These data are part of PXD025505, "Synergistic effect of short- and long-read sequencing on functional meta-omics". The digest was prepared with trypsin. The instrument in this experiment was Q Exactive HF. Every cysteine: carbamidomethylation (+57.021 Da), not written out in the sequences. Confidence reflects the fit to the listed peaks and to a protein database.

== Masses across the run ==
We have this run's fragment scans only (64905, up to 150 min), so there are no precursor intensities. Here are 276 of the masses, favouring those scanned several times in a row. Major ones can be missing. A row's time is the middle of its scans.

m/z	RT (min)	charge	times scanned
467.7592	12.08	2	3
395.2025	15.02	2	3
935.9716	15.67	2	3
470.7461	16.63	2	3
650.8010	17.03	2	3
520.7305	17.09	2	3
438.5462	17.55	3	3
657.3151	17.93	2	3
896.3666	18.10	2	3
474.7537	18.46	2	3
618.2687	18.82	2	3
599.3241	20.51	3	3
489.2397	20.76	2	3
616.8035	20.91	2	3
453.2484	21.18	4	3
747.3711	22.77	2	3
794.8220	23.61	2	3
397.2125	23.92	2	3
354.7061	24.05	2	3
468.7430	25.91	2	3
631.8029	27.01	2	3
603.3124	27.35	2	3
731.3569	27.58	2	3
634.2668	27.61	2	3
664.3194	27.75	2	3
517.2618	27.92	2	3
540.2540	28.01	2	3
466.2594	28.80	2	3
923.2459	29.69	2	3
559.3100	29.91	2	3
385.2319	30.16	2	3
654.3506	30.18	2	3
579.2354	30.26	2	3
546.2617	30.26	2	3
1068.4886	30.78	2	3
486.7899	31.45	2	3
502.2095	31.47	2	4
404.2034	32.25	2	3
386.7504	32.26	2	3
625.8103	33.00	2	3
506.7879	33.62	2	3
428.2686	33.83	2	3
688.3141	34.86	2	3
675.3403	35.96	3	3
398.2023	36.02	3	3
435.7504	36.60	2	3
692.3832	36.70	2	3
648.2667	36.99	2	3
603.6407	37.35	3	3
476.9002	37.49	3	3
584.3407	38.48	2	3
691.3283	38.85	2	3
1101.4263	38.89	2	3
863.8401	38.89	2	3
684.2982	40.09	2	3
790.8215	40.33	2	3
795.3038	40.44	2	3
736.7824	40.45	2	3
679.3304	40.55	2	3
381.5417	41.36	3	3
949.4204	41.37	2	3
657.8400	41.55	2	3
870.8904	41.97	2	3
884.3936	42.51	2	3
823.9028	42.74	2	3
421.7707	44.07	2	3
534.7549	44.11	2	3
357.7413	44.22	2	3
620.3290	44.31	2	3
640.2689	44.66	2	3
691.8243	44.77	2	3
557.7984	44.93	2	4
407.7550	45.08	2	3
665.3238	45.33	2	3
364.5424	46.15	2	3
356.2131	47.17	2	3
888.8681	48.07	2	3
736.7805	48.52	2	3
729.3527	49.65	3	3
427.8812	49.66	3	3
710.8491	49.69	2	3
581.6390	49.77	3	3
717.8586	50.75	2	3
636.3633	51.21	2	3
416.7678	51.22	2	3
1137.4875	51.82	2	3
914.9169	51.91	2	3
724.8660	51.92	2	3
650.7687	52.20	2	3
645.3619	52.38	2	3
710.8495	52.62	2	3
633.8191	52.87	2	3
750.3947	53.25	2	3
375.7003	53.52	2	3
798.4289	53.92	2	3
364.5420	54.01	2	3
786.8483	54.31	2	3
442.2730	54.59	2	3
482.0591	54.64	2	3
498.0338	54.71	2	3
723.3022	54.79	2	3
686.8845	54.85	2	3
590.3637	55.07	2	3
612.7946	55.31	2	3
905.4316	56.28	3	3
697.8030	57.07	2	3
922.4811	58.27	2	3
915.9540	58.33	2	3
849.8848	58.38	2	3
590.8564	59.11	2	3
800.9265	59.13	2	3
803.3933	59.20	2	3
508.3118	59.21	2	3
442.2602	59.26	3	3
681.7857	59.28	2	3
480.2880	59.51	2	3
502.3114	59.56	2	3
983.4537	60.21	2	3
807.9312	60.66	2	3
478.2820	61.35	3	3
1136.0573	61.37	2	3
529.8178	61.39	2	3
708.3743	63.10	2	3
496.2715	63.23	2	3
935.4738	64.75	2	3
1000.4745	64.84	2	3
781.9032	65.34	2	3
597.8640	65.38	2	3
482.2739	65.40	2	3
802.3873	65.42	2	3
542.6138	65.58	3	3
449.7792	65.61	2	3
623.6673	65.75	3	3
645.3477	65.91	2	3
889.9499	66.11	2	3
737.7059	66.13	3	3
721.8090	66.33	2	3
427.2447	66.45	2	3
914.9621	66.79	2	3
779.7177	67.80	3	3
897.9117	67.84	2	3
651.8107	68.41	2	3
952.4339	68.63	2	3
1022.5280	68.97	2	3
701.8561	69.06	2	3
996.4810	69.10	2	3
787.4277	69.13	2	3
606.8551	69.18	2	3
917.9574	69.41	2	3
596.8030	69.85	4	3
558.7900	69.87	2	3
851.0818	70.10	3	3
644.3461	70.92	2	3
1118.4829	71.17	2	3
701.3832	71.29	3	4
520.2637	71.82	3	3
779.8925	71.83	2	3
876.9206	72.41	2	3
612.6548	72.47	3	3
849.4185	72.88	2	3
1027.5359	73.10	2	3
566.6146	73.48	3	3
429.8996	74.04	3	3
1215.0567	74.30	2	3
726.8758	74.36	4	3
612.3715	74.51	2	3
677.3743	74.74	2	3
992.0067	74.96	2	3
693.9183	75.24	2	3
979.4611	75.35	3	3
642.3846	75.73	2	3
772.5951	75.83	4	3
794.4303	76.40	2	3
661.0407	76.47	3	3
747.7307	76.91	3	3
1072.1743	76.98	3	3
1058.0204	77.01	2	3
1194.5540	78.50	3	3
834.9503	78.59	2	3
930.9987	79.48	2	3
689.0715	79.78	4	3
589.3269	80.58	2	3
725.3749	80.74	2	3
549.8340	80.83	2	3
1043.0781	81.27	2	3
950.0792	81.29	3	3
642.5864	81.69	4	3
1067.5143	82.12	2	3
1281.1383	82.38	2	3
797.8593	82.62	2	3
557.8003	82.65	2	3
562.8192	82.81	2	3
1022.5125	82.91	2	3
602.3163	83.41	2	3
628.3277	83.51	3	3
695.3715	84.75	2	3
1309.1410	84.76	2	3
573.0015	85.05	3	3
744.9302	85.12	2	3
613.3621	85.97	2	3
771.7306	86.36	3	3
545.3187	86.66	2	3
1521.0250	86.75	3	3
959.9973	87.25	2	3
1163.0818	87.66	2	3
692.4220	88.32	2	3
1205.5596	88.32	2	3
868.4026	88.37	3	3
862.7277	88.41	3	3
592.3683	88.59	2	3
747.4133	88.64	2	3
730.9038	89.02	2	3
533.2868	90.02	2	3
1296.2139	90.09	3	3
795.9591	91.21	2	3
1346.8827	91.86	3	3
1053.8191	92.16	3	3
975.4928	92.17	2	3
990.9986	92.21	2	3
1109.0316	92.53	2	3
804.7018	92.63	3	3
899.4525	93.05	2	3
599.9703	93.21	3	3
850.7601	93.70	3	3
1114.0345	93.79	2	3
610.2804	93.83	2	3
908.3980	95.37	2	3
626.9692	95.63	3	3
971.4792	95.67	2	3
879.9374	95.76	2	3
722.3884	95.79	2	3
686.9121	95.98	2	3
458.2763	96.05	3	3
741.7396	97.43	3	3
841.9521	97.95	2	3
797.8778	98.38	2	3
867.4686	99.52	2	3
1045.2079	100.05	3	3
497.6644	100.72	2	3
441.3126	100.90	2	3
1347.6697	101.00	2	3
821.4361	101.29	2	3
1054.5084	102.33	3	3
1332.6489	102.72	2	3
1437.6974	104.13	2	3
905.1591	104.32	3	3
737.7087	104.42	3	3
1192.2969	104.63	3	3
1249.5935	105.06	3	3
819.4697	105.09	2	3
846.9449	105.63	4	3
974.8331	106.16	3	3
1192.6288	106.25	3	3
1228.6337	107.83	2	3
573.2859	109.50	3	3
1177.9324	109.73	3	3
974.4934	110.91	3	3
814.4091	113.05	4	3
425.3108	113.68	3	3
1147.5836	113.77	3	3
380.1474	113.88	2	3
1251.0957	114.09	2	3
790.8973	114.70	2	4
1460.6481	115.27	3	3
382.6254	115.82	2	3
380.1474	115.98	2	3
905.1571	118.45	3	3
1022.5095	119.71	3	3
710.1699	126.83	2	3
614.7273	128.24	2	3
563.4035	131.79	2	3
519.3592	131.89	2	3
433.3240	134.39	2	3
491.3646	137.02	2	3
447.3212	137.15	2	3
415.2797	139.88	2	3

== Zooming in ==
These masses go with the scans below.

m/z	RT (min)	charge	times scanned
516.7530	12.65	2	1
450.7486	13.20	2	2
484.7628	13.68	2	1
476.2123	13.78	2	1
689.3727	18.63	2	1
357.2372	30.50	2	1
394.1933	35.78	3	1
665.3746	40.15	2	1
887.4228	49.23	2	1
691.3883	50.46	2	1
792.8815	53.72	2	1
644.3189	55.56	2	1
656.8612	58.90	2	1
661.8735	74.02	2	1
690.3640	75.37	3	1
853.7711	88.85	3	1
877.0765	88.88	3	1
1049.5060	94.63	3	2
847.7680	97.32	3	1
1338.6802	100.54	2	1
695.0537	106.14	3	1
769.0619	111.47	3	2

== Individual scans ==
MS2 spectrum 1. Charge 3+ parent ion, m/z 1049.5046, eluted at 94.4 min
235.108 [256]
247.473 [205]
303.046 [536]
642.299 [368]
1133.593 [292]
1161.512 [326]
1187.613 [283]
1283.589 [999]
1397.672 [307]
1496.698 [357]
First choice: FPMGEALDTAQPVVEYLPGWHCDITAAR selected as M+2 (0.60) or something unlisted (0.40)
Peak assignments: 642.299 y11²⁺, 1161.512 b11, 1283.589 y11

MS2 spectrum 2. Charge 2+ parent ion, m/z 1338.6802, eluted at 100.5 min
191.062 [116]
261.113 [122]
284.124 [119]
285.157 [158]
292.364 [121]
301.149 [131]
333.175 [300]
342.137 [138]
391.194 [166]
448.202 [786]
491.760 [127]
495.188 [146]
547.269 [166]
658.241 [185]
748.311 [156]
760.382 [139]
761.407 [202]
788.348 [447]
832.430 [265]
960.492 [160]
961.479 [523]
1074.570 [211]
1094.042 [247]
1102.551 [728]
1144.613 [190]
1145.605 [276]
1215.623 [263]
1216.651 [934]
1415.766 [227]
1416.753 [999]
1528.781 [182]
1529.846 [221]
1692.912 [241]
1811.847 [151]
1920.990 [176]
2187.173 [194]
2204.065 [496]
First choice: GNLSTPGENNYISIAALEATLVN[+0.9840]GEK (0.99)
Peak assignments: 284.124 int. PGE, 285.157 b3, 333.175 y3, 391.194 int. NYI, 448.202 y4, 547.269 y5, 761.407 y7, 832.430 y8, 961.479 y9, 1074.570 y10, 1094.042 y21-NH3²⁺, 1102.551 y21²⁺, 1145.605 y11, 1216.651 y12, 1416.753 y14, 1529.846 y15, 1692.912 y16, 1920.990 y18, 2204.065 y21

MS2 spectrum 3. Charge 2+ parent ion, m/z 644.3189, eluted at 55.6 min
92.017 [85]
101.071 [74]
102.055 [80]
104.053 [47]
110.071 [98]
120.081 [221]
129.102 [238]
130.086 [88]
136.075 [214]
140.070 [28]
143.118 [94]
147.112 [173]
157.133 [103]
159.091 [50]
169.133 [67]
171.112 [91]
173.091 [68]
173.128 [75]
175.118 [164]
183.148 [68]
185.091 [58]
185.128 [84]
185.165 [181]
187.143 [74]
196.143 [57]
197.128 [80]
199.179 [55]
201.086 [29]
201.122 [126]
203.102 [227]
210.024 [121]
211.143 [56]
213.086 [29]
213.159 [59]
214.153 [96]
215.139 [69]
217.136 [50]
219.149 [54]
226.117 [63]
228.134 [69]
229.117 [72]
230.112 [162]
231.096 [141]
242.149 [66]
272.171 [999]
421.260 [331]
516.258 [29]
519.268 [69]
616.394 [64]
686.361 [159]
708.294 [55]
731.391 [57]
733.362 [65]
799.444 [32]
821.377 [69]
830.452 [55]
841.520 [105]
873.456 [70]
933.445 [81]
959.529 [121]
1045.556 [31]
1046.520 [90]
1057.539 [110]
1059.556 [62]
First choice: TESGNIWLDPR (0.99)
Peak assignments: 102.055 immonium E, 159.091 immonium W, 175.118 y1, 203.102 a2, 213.086 b2-H2O, 231.096 b2, 272.171 y2, 686.361 y5, 799.444 y6, 1057.539 y9

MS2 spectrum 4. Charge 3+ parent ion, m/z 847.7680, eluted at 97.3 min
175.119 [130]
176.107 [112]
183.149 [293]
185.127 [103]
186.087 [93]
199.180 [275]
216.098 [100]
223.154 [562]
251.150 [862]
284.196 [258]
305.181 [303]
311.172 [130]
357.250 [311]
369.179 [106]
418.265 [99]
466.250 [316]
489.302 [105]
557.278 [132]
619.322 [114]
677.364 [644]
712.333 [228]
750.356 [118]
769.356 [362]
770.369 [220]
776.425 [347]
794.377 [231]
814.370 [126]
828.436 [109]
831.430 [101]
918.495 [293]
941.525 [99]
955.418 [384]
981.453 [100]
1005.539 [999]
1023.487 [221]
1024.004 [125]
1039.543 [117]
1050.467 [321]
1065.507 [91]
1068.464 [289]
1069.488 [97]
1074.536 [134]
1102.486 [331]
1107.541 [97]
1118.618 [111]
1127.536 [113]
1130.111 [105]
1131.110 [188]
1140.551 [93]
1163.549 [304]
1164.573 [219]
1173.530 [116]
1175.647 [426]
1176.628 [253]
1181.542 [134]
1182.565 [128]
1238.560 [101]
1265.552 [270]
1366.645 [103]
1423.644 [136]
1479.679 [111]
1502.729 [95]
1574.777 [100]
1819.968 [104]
First choice: HIPGVDMSSGSLGQGISAAVGMALSAK (0.99)
Peak assignments: 185.127 int. AL, 186.087 int. GQ, 223.154 a2, 251.150 b2, 305.181 y3, 418.265 y4, 489.302 y5, 619.322 b6, 677.364 y7, 712.333 b15²⁺, 750.356 b7, 776.425 y8, 918.495 y10, 981.453 b10, 1005.539 y11, 1050.467 b11-H2O, 1068.464 b11, 1118.618 y12, 1163.549 b12-H2O, 1175.647 y13, 1181.542 b12, 1238.560 b13, 1366.645 b14, 1423.644 b15

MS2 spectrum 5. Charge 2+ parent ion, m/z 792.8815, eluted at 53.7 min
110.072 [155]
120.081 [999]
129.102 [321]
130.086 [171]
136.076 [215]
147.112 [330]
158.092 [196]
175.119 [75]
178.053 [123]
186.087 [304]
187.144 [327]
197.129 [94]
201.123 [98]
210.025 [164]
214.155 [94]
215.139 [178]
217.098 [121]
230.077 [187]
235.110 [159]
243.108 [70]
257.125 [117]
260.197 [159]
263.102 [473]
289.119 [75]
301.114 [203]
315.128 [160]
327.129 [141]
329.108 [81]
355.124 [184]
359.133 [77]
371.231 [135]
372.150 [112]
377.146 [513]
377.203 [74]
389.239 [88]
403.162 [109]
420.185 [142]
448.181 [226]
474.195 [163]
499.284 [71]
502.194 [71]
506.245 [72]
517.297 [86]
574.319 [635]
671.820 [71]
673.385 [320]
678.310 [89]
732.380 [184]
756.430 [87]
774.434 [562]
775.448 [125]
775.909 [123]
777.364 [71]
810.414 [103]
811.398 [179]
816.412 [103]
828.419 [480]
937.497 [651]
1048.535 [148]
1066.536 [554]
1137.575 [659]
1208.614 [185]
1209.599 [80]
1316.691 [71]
First choice: FDNAAEYTVGQEIK (0.99)
Peak assignments: 120.081 immonium F, 129.102 y1-H2O, 130.086 y1-NH3, 136.076 immonium Y, 147.112 y1, 158.092 int. NA-CO, 186.087 int. NA, 201.123 int. TV, 230.077 int. DN, 235.110 a2, 257.125 int. NAA, 260.197 y2, 263.102 b2, 301.114 int. DNA, 315.128 int. GQE, 359.133 b3-H2O, 371.231 y3-H2O, 372.150 int. DNAA, 377.146 b3, 389.239 y3, 420.185 a4, 448.181 b4, 499.284 y4-H2O, 502.194 b5-NH3, 517.297 y4, 574.319 y5, 673.385 y6, 756.430 y7-H2O, 774.434 y7, 937.497 y8, 1048.535 y9-H2O, 1066.536 y9, 1137.575 y10, 1208.614 y11

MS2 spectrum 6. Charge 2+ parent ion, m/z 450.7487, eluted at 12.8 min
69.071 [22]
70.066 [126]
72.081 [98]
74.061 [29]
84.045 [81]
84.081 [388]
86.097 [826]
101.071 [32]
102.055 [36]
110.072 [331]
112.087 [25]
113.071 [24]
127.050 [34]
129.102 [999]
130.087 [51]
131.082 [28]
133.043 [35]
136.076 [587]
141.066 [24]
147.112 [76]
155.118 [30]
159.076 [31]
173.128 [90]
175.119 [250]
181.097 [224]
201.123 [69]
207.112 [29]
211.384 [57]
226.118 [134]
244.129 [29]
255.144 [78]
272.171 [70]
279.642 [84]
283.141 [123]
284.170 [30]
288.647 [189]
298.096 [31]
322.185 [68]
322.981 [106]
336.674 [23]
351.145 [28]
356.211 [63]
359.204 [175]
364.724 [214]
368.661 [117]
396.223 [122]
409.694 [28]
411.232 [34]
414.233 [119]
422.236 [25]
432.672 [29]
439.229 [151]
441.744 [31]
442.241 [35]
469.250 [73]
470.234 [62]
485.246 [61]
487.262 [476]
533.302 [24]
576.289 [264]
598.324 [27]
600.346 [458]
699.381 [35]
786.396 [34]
First choice: GDKLQSPR (0.99)
Peak assignments: 70.066 immonium P, 84.045 immonium Q-NH3, 84.081 immonium K-NH3, 86.097 immonium L/I, 101.071 immonium Q, 112.087 immonium R-NH3, 175.119 y1, 244.129 int. DK, 255.144 y2-NH3, 272.171 y2, 283.141 b3-H2O, 356.211 y6-NH3²⁺, 359.204 y3, 364.724 y6²⁺, 396.223 b4-H2O, 414.233 b4, 422.236 y7²⁺, 441.744 prec-H2O²⁺, 442.241 prec-H2O²⁺ 13C, 469.250 y4-H2O, 470.234 y4-NH3, 487.262 y4, 600.346 y5

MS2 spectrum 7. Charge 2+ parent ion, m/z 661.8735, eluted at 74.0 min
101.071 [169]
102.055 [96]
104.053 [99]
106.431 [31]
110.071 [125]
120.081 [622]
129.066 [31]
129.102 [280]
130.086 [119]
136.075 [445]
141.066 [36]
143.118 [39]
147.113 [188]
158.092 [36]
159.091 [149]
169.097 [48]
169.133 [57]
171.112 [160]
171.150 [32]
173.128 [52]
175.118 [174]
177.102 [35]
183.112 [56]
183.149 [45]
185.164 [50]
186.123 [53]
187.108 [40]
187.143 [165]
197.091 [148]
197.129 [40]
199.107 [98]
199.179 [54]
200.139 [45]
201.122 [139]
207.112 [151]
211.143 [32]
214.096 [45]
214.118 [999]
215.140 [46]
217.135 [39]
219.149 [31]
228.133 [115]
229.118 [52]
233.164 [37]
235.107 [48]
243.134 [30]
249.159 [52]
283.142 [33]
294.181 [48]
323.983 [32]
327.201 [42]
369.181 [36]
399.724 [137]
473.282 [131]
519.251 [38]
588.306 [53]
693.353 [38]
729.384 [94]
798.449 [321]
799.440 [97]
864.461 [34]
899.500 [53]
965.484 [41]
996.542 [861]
First choice: VNIPTPLDALNR (0.99)
Peak assignments: 158.092 y1-NH3, 175.118 y1, 186.123 a2, 197.091 b2-NH3, 214.118 b2, 327.201 b3, 399.724 y7²⁺, 473.282 y4, 588.306 y5, 798.449 y7, 899.500 y8, 996.542 y9

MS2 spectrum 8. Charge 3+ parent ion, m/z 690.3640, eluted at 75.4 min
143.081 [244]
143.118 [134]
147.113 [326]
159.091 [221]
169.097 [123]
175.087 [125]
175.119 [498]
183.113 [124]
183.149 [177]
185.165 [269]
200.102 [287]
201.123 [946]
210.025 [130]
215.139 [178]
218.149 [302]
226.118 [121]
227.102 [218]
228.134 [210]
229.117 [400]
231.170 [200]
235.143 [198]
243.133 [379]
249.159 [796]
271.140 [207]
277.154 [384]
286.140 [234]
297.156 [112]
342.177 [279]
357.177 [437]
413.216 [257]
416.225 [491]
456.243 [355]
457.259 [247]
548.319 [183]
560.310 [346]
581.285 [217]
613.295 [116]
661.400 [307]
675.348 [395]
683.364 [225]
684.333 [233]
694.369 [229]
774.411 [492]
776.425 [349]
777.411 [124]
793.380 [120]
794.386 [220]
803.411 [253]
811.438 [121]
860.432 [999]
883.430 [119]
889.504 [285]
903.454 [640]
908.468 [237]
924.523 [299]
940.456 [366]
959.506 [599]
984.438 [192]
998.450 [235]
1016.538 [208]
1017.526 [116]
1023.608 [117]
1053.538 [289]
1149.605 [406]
First choice: LEKEDPIDILEVDNTAVR (0.99)
Peak assignments: 175.119 y1, 215.139 a2, 243.133 b2, 413.216 b7²⁺, 560.310 y5, 675.348 y6, 774.411 y7, 803.411 b14-H2O²⁺, 903.454 y8, 940.456 b8, 1016.538 y9, 1053.538 b9, 1149.605 b10-NH3

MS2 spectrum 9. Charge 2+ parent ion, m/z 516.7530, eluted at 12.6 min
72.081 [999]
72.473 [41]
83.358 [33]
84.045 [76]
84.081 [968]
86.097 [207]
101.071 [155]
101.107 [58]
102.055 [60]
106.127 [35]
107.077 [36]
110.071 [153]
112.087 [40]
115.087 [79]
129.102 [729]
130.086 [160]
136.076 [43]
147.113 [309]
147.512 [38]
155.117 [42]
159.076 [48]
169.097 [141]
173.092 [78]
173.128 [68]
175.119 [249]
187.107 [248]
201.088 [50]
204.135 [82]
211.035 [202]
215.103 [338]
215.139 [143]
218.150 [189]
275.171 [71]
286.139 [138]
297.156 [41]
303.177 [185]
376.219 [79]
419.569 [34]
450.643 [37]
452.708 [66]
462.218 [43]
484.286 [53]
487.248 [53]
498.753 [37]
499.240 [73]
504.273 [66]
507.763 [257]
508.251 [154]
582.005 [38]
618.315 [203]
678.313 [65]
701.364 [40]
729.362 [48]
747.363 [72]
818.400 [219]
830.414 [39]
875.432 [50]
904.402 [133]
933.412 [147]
First choice: VDAENGATAGK (0.99)
Peak assignments: 72.081 immonium V, 84.045 immonium E-H2O, 84.081 immonium K-NH3, 101.107 immonium K, 102.055 immonium E, 129.102 y1-H2O, 130.086 y1-NH3, 147.113 y1, 187.107 a2, 204.135 y2, 215.103 b2, 275.171 y3, 286.139 b3, 376.219 y4, 487.248 y6-NH3, 504.273 y6, 618.315 y7, 729.362 y8-H2O, 747.363 y8, 818.400 y9, 933.412 y10

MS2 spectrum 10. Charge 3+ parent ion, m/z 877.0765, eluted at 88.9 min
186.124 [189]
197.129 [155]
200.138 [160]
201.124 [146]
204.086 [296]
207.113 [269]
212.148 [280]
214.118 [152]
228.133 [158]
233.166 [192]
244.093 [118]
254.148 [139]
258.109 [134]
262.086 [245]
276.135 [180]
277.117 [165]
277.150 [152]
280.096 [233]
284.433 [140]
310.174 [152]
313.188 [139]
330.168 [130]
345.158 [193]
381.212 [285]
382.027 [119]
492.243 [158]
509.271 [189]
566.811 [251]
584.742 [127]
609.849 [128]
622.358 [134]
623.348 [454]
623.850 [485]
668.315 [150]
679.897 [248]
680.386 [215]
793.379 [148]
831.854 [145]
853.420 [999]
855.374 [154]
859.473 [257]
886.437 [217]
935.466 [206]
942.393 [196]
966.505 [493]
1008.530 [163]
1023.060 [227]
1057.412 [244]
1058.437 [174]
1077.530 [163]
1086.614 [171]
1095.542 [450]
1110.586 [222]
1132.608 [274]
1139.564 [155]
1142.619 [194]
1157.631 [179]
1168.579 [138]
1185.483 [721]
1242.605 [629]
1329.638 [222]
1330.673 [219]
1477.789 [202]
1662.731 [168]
First choice: DGSFHPVDSDQLSFEICAIQAYK selected as M+2 (0.99)
Peak assignments: 310.174 y2, 313.188 int. AIQ, 345.158 int. ICA, 381.212 y3, 492.243 y4-NH3, 509.271 y4, 622.358 y5, 853.420 y7, 855.374 b8, 942.393 b9, 966.505 y8, 1057.412 b10, 1077.530 y9-H2O, 1095.542 y9, 1185.483 b11, 1242.605 y10, 1329.638 y11

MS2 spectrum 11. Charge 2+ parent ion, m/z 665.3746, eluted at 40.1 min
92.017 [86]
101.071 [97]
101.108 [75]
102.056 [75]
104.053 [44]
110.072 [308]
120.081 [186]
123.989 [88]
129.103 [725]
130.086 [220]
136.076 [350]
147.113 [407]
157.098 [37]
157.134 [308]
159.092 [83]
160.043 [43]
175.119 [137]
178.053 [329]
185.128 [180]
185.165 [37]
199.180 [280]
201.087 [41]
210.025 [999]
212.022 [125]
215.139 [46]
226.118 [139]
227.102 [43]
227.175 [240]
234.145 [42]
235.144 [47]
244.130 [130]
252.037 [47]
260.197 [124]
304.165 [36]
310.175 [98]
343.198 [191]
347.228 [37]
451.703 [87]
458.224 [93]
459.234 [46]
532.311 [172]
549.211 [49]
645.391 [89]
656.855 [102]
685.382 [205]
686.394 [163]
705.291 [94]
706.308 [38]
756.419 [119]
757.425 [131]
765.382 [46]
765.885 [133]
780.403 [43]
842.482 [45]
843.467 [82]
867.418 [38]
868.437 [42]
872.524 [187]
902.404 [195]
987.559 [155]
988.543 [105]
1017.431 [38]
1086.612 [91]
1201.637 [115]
First choice: KDVDGGLIGGASLK (0.99)
Peak assignments: 101.108 a1, 129.103 y1-H2O, 130.086 y1-NH3, 147.113 y1, 226.118 b2-H2O, 227.102 b2-NH3, 244.130 b2, 260.197 y2, 343.198 b3, 347.228 y3, 458.224 b4, 532.311 y6, 645.391 y7, 656.855 prec-NH3²⁺, 872.524 y10, 987.559 y11, 1086.612 y12, 1201.637 y13

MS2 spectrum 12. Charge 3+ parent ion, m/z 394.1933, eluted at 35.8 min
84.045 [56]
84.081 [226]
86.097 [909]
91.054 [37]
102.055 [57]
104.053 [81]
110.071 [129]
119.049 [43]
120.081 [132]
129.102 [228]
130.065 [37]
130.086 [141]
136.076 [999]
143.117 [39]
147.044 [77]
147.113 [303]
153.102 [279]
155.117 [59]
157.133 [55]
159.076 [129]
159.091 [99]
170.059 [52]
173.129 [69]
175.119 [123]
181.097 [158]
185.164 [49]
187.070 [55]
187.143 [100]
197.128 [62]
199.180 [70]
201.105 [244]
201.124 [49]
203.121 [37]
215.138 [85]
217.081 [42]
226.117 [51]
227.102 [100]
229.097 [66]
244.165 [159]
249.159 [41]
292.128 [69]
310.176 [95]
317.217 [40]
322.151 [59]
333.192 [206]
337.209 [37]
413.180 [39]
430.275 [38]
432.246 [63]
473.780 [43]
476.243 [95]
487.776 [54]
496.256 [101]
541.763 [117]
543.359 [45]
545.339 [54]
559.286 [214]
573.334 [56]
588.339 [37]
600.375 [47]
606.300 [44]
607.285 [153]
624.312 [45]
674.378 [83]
First choice: not identified

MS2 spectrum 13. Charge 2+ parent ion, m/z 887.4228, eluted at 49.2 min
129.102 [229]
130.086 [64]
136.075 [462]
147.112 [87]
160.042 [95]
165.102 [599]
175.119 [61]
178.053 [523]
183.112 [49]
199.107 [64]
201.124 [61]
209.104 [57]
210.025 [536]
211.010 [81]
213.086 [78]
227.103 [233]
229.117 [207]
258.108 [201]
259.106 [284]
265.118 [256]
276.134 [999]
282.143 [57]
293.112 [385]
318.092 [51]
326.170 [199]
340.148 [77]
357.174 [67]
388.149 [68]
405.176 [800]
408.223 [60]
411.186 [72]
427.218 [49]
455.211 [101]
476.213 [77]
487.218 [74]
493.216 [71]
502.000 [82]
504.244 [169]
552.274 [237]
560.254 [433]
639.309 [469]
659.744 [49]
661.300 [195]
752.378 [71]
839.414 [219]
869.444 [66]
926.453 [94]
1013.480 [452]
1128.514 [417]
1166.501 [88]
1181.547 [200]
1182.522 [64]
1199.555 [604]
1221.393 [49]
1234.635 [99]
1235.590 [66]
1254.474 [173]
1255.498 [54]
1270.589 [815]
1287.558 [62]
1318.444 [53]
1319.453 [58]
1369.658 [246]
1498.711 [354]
First choice: FQEVAADSSSISGSNFK (0.99)
Peak assignments: 129.102 y1-H2O, 130.086 y1-NH3, 147.112 y1, 183.112 int. SI-H2O, 201.124 int. SI, 229.117 int. EV, 258.108 int. QE, 259.106 b2-NH3, 276.134 b2, 357.174 int. QEV, 388.149 b3-NH3, 405.176 b3, 408.223 y3, 455.211 y9-NH3²⁺, 487.218 b4-NH3, 504.244 b4, 552.274 y5, 639.309 y6, 839.414 y8, 926.453 y9, 1013.480 y10, 1128.514 y11, 1181.547 y12-H2O, 1182.522 y12-NH3, 1199.555 y12, 1270.589 y13, 1369.658 y14, 1498.711 y15

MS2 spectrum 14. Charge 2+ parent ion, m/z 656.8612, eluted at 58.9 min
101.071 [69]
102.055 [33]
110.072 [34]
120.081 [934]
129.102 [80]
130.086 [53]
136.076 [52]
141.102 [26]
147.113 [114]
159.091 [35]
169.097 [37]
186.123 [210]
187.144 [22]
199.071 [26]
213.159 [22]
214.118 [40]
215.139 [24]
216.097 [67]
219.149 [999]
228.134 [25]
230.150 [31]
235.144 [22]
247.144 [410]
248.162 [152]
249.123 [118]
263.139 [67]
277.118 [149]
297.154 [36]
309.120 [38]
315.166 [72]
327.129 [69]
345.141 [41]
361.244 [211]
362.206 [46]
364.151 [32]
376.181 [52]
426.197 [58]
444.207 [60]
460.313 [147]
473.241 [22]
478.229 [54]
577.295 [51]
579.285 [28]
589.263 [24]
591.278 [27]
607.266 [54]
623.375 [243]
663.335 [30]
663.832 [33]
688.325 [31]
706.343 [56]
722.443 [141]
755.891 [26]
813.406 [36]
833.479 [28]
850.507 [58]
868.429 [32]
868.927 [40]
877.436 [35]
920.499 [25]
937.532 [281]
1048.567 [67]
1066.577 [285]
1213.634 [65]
First choice: VFESQVYVLTK (0.99)
Peak assignments: 101.071 immonium Q, 102.055 immonium E, 120.081 immonium F, 129.102 y1-H2O, 130.086 y1-NH3, 136.076 immonium Y, 147.113 y1, 187.144 int. LT-CO, 213.159 int. VL, 215.139 int. LT, 216.097 int. SQ, 219.149 a2, 228.134 int. QV, 230.150 y2-H2O, 235.144 int. VY-CO, 247.144 b2, 248.162 y2, 249.123 int. FE-CO, 263.139 int. VY, 277.118 int. FE, 297.154 int. SQV-H2O, 315.166 int. SQV, 327.129 int. ESQ-H2O, 345.141 int. ESQ, 361.244 y3, 362.206 int. VYV, 364.151 int. FES, 444.207 int. ESQV, 460.313 y4, 478.229 int. SQVY, 591.278 b5, 623.375 y5, 722.443 y6, 833.479 y7-NH3, 850.507 y7, 920.499 y8-NH3, 937.532 y8, 1048.567 y9-H2O, 1066.577 y9, 1213.634 y10

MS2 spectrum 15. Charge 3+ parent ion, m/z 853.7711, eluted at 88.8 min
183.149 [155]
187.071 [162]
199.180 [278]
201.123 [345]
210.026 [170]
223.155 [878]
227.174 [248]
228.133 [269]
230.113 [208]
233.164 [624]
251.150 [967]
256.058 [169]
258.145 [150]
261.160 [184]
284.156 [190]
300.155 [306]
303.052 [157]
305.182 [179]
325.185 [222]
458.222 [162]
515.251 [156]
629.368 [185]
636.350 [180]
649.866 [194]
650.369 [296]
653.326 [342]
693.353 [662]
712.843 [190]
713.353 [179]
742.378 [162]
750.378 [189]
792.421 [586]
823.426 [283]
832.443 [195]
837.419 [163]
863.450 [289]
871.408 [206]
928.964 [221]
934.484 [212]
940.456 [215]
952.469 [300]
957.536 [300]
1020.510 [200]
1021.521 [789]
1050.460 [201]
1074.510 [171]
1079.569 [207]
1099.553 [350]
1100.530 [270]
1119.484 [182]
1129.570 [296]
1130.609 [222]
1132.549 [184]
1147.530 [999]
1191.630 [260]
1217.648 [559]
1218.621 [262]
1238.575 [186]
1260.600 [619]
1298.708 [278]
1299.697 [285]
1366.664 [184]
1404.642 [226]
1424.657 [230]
First choice: HIPGVDMSSGSLGQGISAAVGM[+15.9949]ALSAK selected as M+2 (0.85) or something unlisted (0.15)
Peak assignments: 201.123 y2-NH3, 223.155 a2, 228.133 int. AVG, 230.113 int. SAA, 251.150 b2, 258.145 int. GSL, 305.182 y3, 636.350 y6, 693.353 y7, 792.421 y8, 863.450 y9, 934.484 y10, 952.469 b21-H2O²⁺, 1021.521 y11, 1050.460 b11-H2O, 1191.630 y13, 1238.575 b13, 1366.664 b14

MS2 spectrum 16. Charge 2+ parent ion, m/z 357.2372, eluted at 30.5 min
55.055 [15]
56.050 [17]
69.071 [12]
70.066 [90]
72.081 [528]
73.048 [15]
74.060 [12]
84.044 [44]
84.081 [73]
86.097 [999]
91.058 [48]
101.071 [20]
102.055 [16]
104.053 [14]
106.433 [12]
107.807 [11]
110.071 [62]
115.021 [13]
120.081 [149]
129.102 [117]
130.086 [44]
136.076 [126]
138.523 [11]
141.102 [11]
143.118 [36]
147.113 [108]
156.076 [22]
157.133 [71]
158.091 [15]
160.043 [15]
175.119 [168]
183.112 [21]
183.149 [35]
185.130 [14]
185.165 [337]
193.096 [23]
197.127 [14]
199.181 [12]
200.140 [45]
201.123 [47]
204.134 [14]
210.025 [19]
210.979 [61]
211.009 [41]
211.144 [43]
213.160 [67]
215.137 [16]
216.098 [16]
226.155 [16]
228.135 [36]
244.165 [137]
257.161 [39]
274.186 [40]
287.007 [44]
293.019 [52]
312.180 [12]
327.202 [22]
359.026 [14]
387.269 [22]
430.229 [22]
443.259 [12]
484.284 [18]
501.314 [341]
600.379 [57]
First choice: unidentified

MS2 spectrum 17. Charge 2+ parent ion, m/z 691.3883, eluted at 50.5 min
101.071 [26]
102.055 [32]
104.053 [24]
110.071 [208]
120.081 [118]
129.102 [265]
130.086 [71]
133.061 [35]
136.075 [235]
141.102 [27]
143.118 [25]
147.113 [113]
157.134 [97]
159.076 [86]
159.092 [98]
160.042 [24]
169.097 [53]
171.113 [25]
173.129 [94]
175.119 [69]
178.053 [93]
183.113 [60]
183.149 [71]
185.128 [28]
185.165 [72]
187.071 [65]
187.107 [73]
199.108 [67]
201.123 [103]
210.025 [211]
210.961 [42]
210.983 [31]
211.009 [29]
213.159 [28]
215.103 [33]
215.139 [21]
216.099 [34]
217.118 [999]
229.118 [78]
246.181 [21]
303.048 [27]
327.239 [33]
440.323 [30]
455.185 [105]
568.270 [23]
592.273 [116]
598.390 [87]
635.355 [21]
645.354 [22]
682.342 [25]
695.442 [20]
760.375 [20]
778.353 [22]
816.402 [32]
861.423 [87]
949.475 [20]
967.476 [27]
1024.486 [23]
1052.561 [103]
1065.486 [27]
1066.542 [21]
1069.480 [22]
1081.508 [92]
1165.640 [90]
First choice: KVVISAPAGNDLPT (0.85) or something unlisted (0.15)
Peak assignments: 102.055 y1-H2O, 199.108 y2-H2O, 217.118 y2, 327.239 b3, 440.323 b4, 455.185 int. PAGND, 568.270 int. PAGNDL, 598.390 b6, 695.442 b7, 1052.561 b11, 1165.640 b12

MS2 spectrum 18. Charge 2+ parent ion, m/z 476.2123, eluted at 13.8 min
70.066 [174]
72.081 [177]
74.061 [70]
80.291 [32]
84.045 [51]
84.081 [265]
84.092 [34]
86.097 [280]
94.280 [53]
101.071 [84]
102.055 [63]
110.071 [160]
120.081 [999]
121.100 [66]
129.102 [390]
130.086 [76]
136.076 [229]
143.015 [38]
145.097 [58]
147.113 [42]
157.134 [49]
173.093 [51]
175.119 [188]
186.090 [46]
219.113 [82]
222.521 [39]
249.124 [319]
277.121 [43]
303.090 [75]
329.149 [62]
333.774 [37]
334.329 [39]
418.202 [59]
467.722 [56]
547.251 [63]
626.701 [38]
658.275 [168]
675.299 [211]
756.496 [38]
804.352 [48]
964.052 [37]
First choice: FEQENER (0.85) or something unlisted (0.15)
Peak assignments: 84.045 immonium E-H2O, 101.071 immonium Q, 102.055 immonium E, 120.081 immonium F, 175.119 y1, 249.124 a2, 277.121 b2, 329.149 y5-H2O²⁺, 418.202 y3, 547.251 y4, 658.275 y5-NH3, 675.299 y5, 804.352 y6

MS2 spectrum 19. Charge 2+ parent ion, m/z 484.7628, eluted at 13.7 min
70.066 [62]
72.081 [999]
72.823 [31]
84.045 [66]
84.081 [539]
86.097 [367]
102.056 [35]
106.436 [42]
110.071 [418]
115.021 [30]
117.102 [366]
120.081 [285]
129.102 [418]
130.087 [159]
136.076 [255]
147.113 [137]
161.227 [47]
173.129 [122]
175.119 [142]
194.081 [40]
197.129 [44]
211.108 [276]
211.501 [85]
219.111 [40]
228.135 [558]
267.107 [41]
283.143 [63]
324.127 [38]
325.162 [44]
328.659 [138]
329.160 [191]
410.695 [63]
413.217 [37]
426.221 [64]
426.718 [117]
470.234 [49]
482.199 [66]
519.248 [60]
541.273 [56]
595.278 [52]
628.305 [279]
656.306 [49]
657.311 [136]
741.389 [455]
First choice: VQLSAGHEK (0.65) or VQISAGHEK (0.30)
Peak assignments for the leading candidate: 72.081 immonium V, 84.045 immonium E-H2O, 84.081 immonium K-NH3, 86.097 immonium L/I, 102.056 immonium E, 110.071 immonium H, 129.102 y1-H2O, 130.087 y1-NH3, 147.113 y1, 211.108 b2-NH3, 228.135 b2, 267.107 int. HE, 413.217 y3, 426.221 y8-H2O²⁺, 426.718 y8-NH3²⁺, 470.234 y4, 541.273 y5, 628.305 y6, 741.389 y7

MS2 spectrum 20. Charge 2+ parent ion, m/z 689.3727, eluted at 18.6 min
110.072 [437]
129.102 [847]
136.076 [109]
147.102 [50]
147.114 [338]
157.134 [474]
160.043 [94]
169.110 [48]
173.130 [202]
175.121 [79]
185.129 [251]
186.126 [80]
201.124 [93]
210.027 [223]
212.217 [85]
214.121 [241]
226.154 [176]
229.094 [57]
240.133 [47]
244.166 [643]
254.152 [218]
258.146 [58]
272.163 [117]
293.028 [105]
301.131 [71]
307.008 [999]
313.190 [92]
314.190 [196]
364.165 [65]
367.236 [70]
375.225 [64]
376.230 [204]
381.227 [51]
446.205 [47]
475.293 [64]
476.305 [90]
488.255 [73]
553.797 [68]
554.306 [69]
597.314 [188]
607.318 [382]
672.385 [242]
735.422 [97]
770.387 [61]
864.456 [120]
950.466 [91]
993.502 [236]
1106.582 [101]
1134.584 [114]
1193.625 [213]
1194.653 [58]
First choice: AISIEEKPEHPK (0.99)
Peak assignments: 110.072 immonium H, 129.102 y1-H2O, 147.114 y1, 157.134 a2, 173.130 int. IS-CO, 185.129 b2, 201.124 int. IS, 226.154 y2-H2O, 240.133 int. EK-H2O, 244.166 y2, 254.152 b3-H2O, 258.146 int. EK, 272.163 b3, 364.165 int. PEH, 367.236 b4-H2O, 381.227 y3, 488.255 y8-H2O²⁺, 553.797 y9²⁺, 597.314 y10²⁺, 607.318 y5, 735.422 y6, 864.456 y7, 993.502 y8, 1106.582 y9, 1134.584 b10, 1193.625 y10

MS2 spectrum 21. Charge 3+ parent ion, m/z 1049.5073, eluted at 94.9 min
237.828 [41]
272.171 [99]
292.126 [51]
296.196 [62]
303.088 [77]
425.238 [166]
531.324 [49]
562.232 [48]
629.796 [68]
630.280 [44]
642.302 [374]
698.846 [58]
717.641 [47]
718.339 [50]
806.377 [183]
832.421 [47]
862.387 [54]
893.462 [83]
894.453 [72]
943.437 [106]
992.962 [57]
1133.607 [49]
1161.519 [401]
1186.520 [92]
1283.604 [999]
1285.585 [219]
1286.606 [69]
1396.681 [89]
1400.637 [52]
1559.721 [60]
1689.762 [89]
First choice: FPMGEALDTAQPVVEYLPGWHCDITAAR selected as M+2 (0.75) or FPMGMALDTAQPVVEYLPGWHCDITAAR (0.15)
Peak assignments for the leading candidate: 296.196 int. PVV, 425.238 int. PVVE, 531.324 y5, 562.232 b5, 642.302 y11²⁺, 698.846 y12²⁺, 806.377 y7, 943.437 y8, 1161.519 b11, 1186.520 y10, 1283.604 y11, 1396.681 y12, 1559.721 y13

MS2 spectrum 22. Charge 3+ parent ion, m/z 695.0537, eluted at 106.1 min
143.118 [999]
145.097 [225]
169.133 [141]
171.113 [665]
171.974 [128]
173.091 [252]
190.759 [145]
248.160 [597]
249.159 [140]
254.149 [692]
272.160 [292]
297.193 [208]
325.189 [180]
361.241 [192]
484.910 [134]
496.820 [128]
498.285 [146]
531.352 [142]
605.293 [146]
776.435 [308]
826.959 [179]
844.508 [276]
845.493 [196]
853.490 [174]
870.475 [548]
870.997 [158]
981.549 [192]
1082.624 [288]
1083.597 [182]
First choice: GLTASTGLDALTHAIEGLITK selected as M+1 (0.99)
Peak assignments: 143.118 a2, 145.097 int. TA-CO, 171.113 b2, 173.091 int. TA, 248.160 y2, 254.149 b3-H2O, 272.160 b3, 325.189 b4-H2O, 361.241 y3, 531.352 y5, 776.435 y15²⁺, 826.959 y16²⁺, 844.508 y8, 870.475 y17²⁺, 1082.624 y10

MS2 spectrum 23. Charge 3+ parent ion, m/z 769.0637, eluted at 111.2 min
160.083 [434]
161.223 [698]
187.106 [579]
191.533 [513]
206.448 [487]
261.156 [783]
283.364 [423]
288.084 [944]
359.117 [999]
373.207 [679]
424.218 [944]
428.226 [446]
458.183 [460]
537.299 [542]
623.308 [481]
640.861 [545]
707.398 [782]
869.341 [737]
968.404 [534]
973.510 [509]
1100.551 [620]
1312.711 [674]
First choice: DGDAVTSIAYVIETYGIIYNK (0.90)
Peak assignments: 261.156 y2, 288.084 b3, 359.117 b4, 373.207 int. TSIA, 424.218 y3, 458.183 b5, 537.299 y4, 707.398 y6, 1100.551 y9, 1312.711 y11

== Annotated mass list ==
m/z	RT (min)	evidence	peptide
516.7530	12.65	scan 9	VDAENGATAGK
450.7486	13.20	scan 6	GDKLQSPR
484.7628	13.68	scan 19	VQLSAGHEK (I or L uncertain)
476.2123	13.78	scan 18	FEQENER
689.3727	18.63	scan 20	AISIEEKPEHPK
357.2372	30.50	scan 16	unlabelled
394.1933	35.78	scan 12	unlabelled
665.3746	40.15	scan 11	KDVDGGLIGGASLK
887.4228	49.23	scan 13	FQEVAADSSSISGSNFK
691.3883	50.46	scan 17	KVVISAPAGNDLPT
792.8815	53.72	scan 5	FDNAAEYTVGQEIK
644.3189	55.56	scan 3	TESGNIWLDPR
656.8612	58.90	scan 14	VFESQVYVLTK
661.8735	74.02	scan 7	VNIPTPLDALNR
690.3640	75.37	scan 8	LEKEDPIDILEVDNTAVR
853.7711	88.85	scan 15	HIPGVDMSSGSLGQGISAAVGM[+15.9949]ALSAK selected as M+2
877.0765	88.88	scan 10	DGSFHPVDSDQLSFEICAIQAYK selected as M+2
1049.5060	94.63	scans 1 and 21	FPMGEALDTAQPVVEYLPGWHCDITAAR selected as M+2 (uncertain)
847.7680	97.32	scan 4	HIPGVDMSSGSLGQGISAAVGMALSAK
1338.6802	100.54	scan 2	GNLSTPGENNYISIAALEATLVN[+0.9840]GEK
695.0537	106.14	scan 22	GLTASTGLDALTHAIEGLITK selected as M+1
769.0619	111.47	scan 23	DGDAVTSIAYVIETYGIIYNK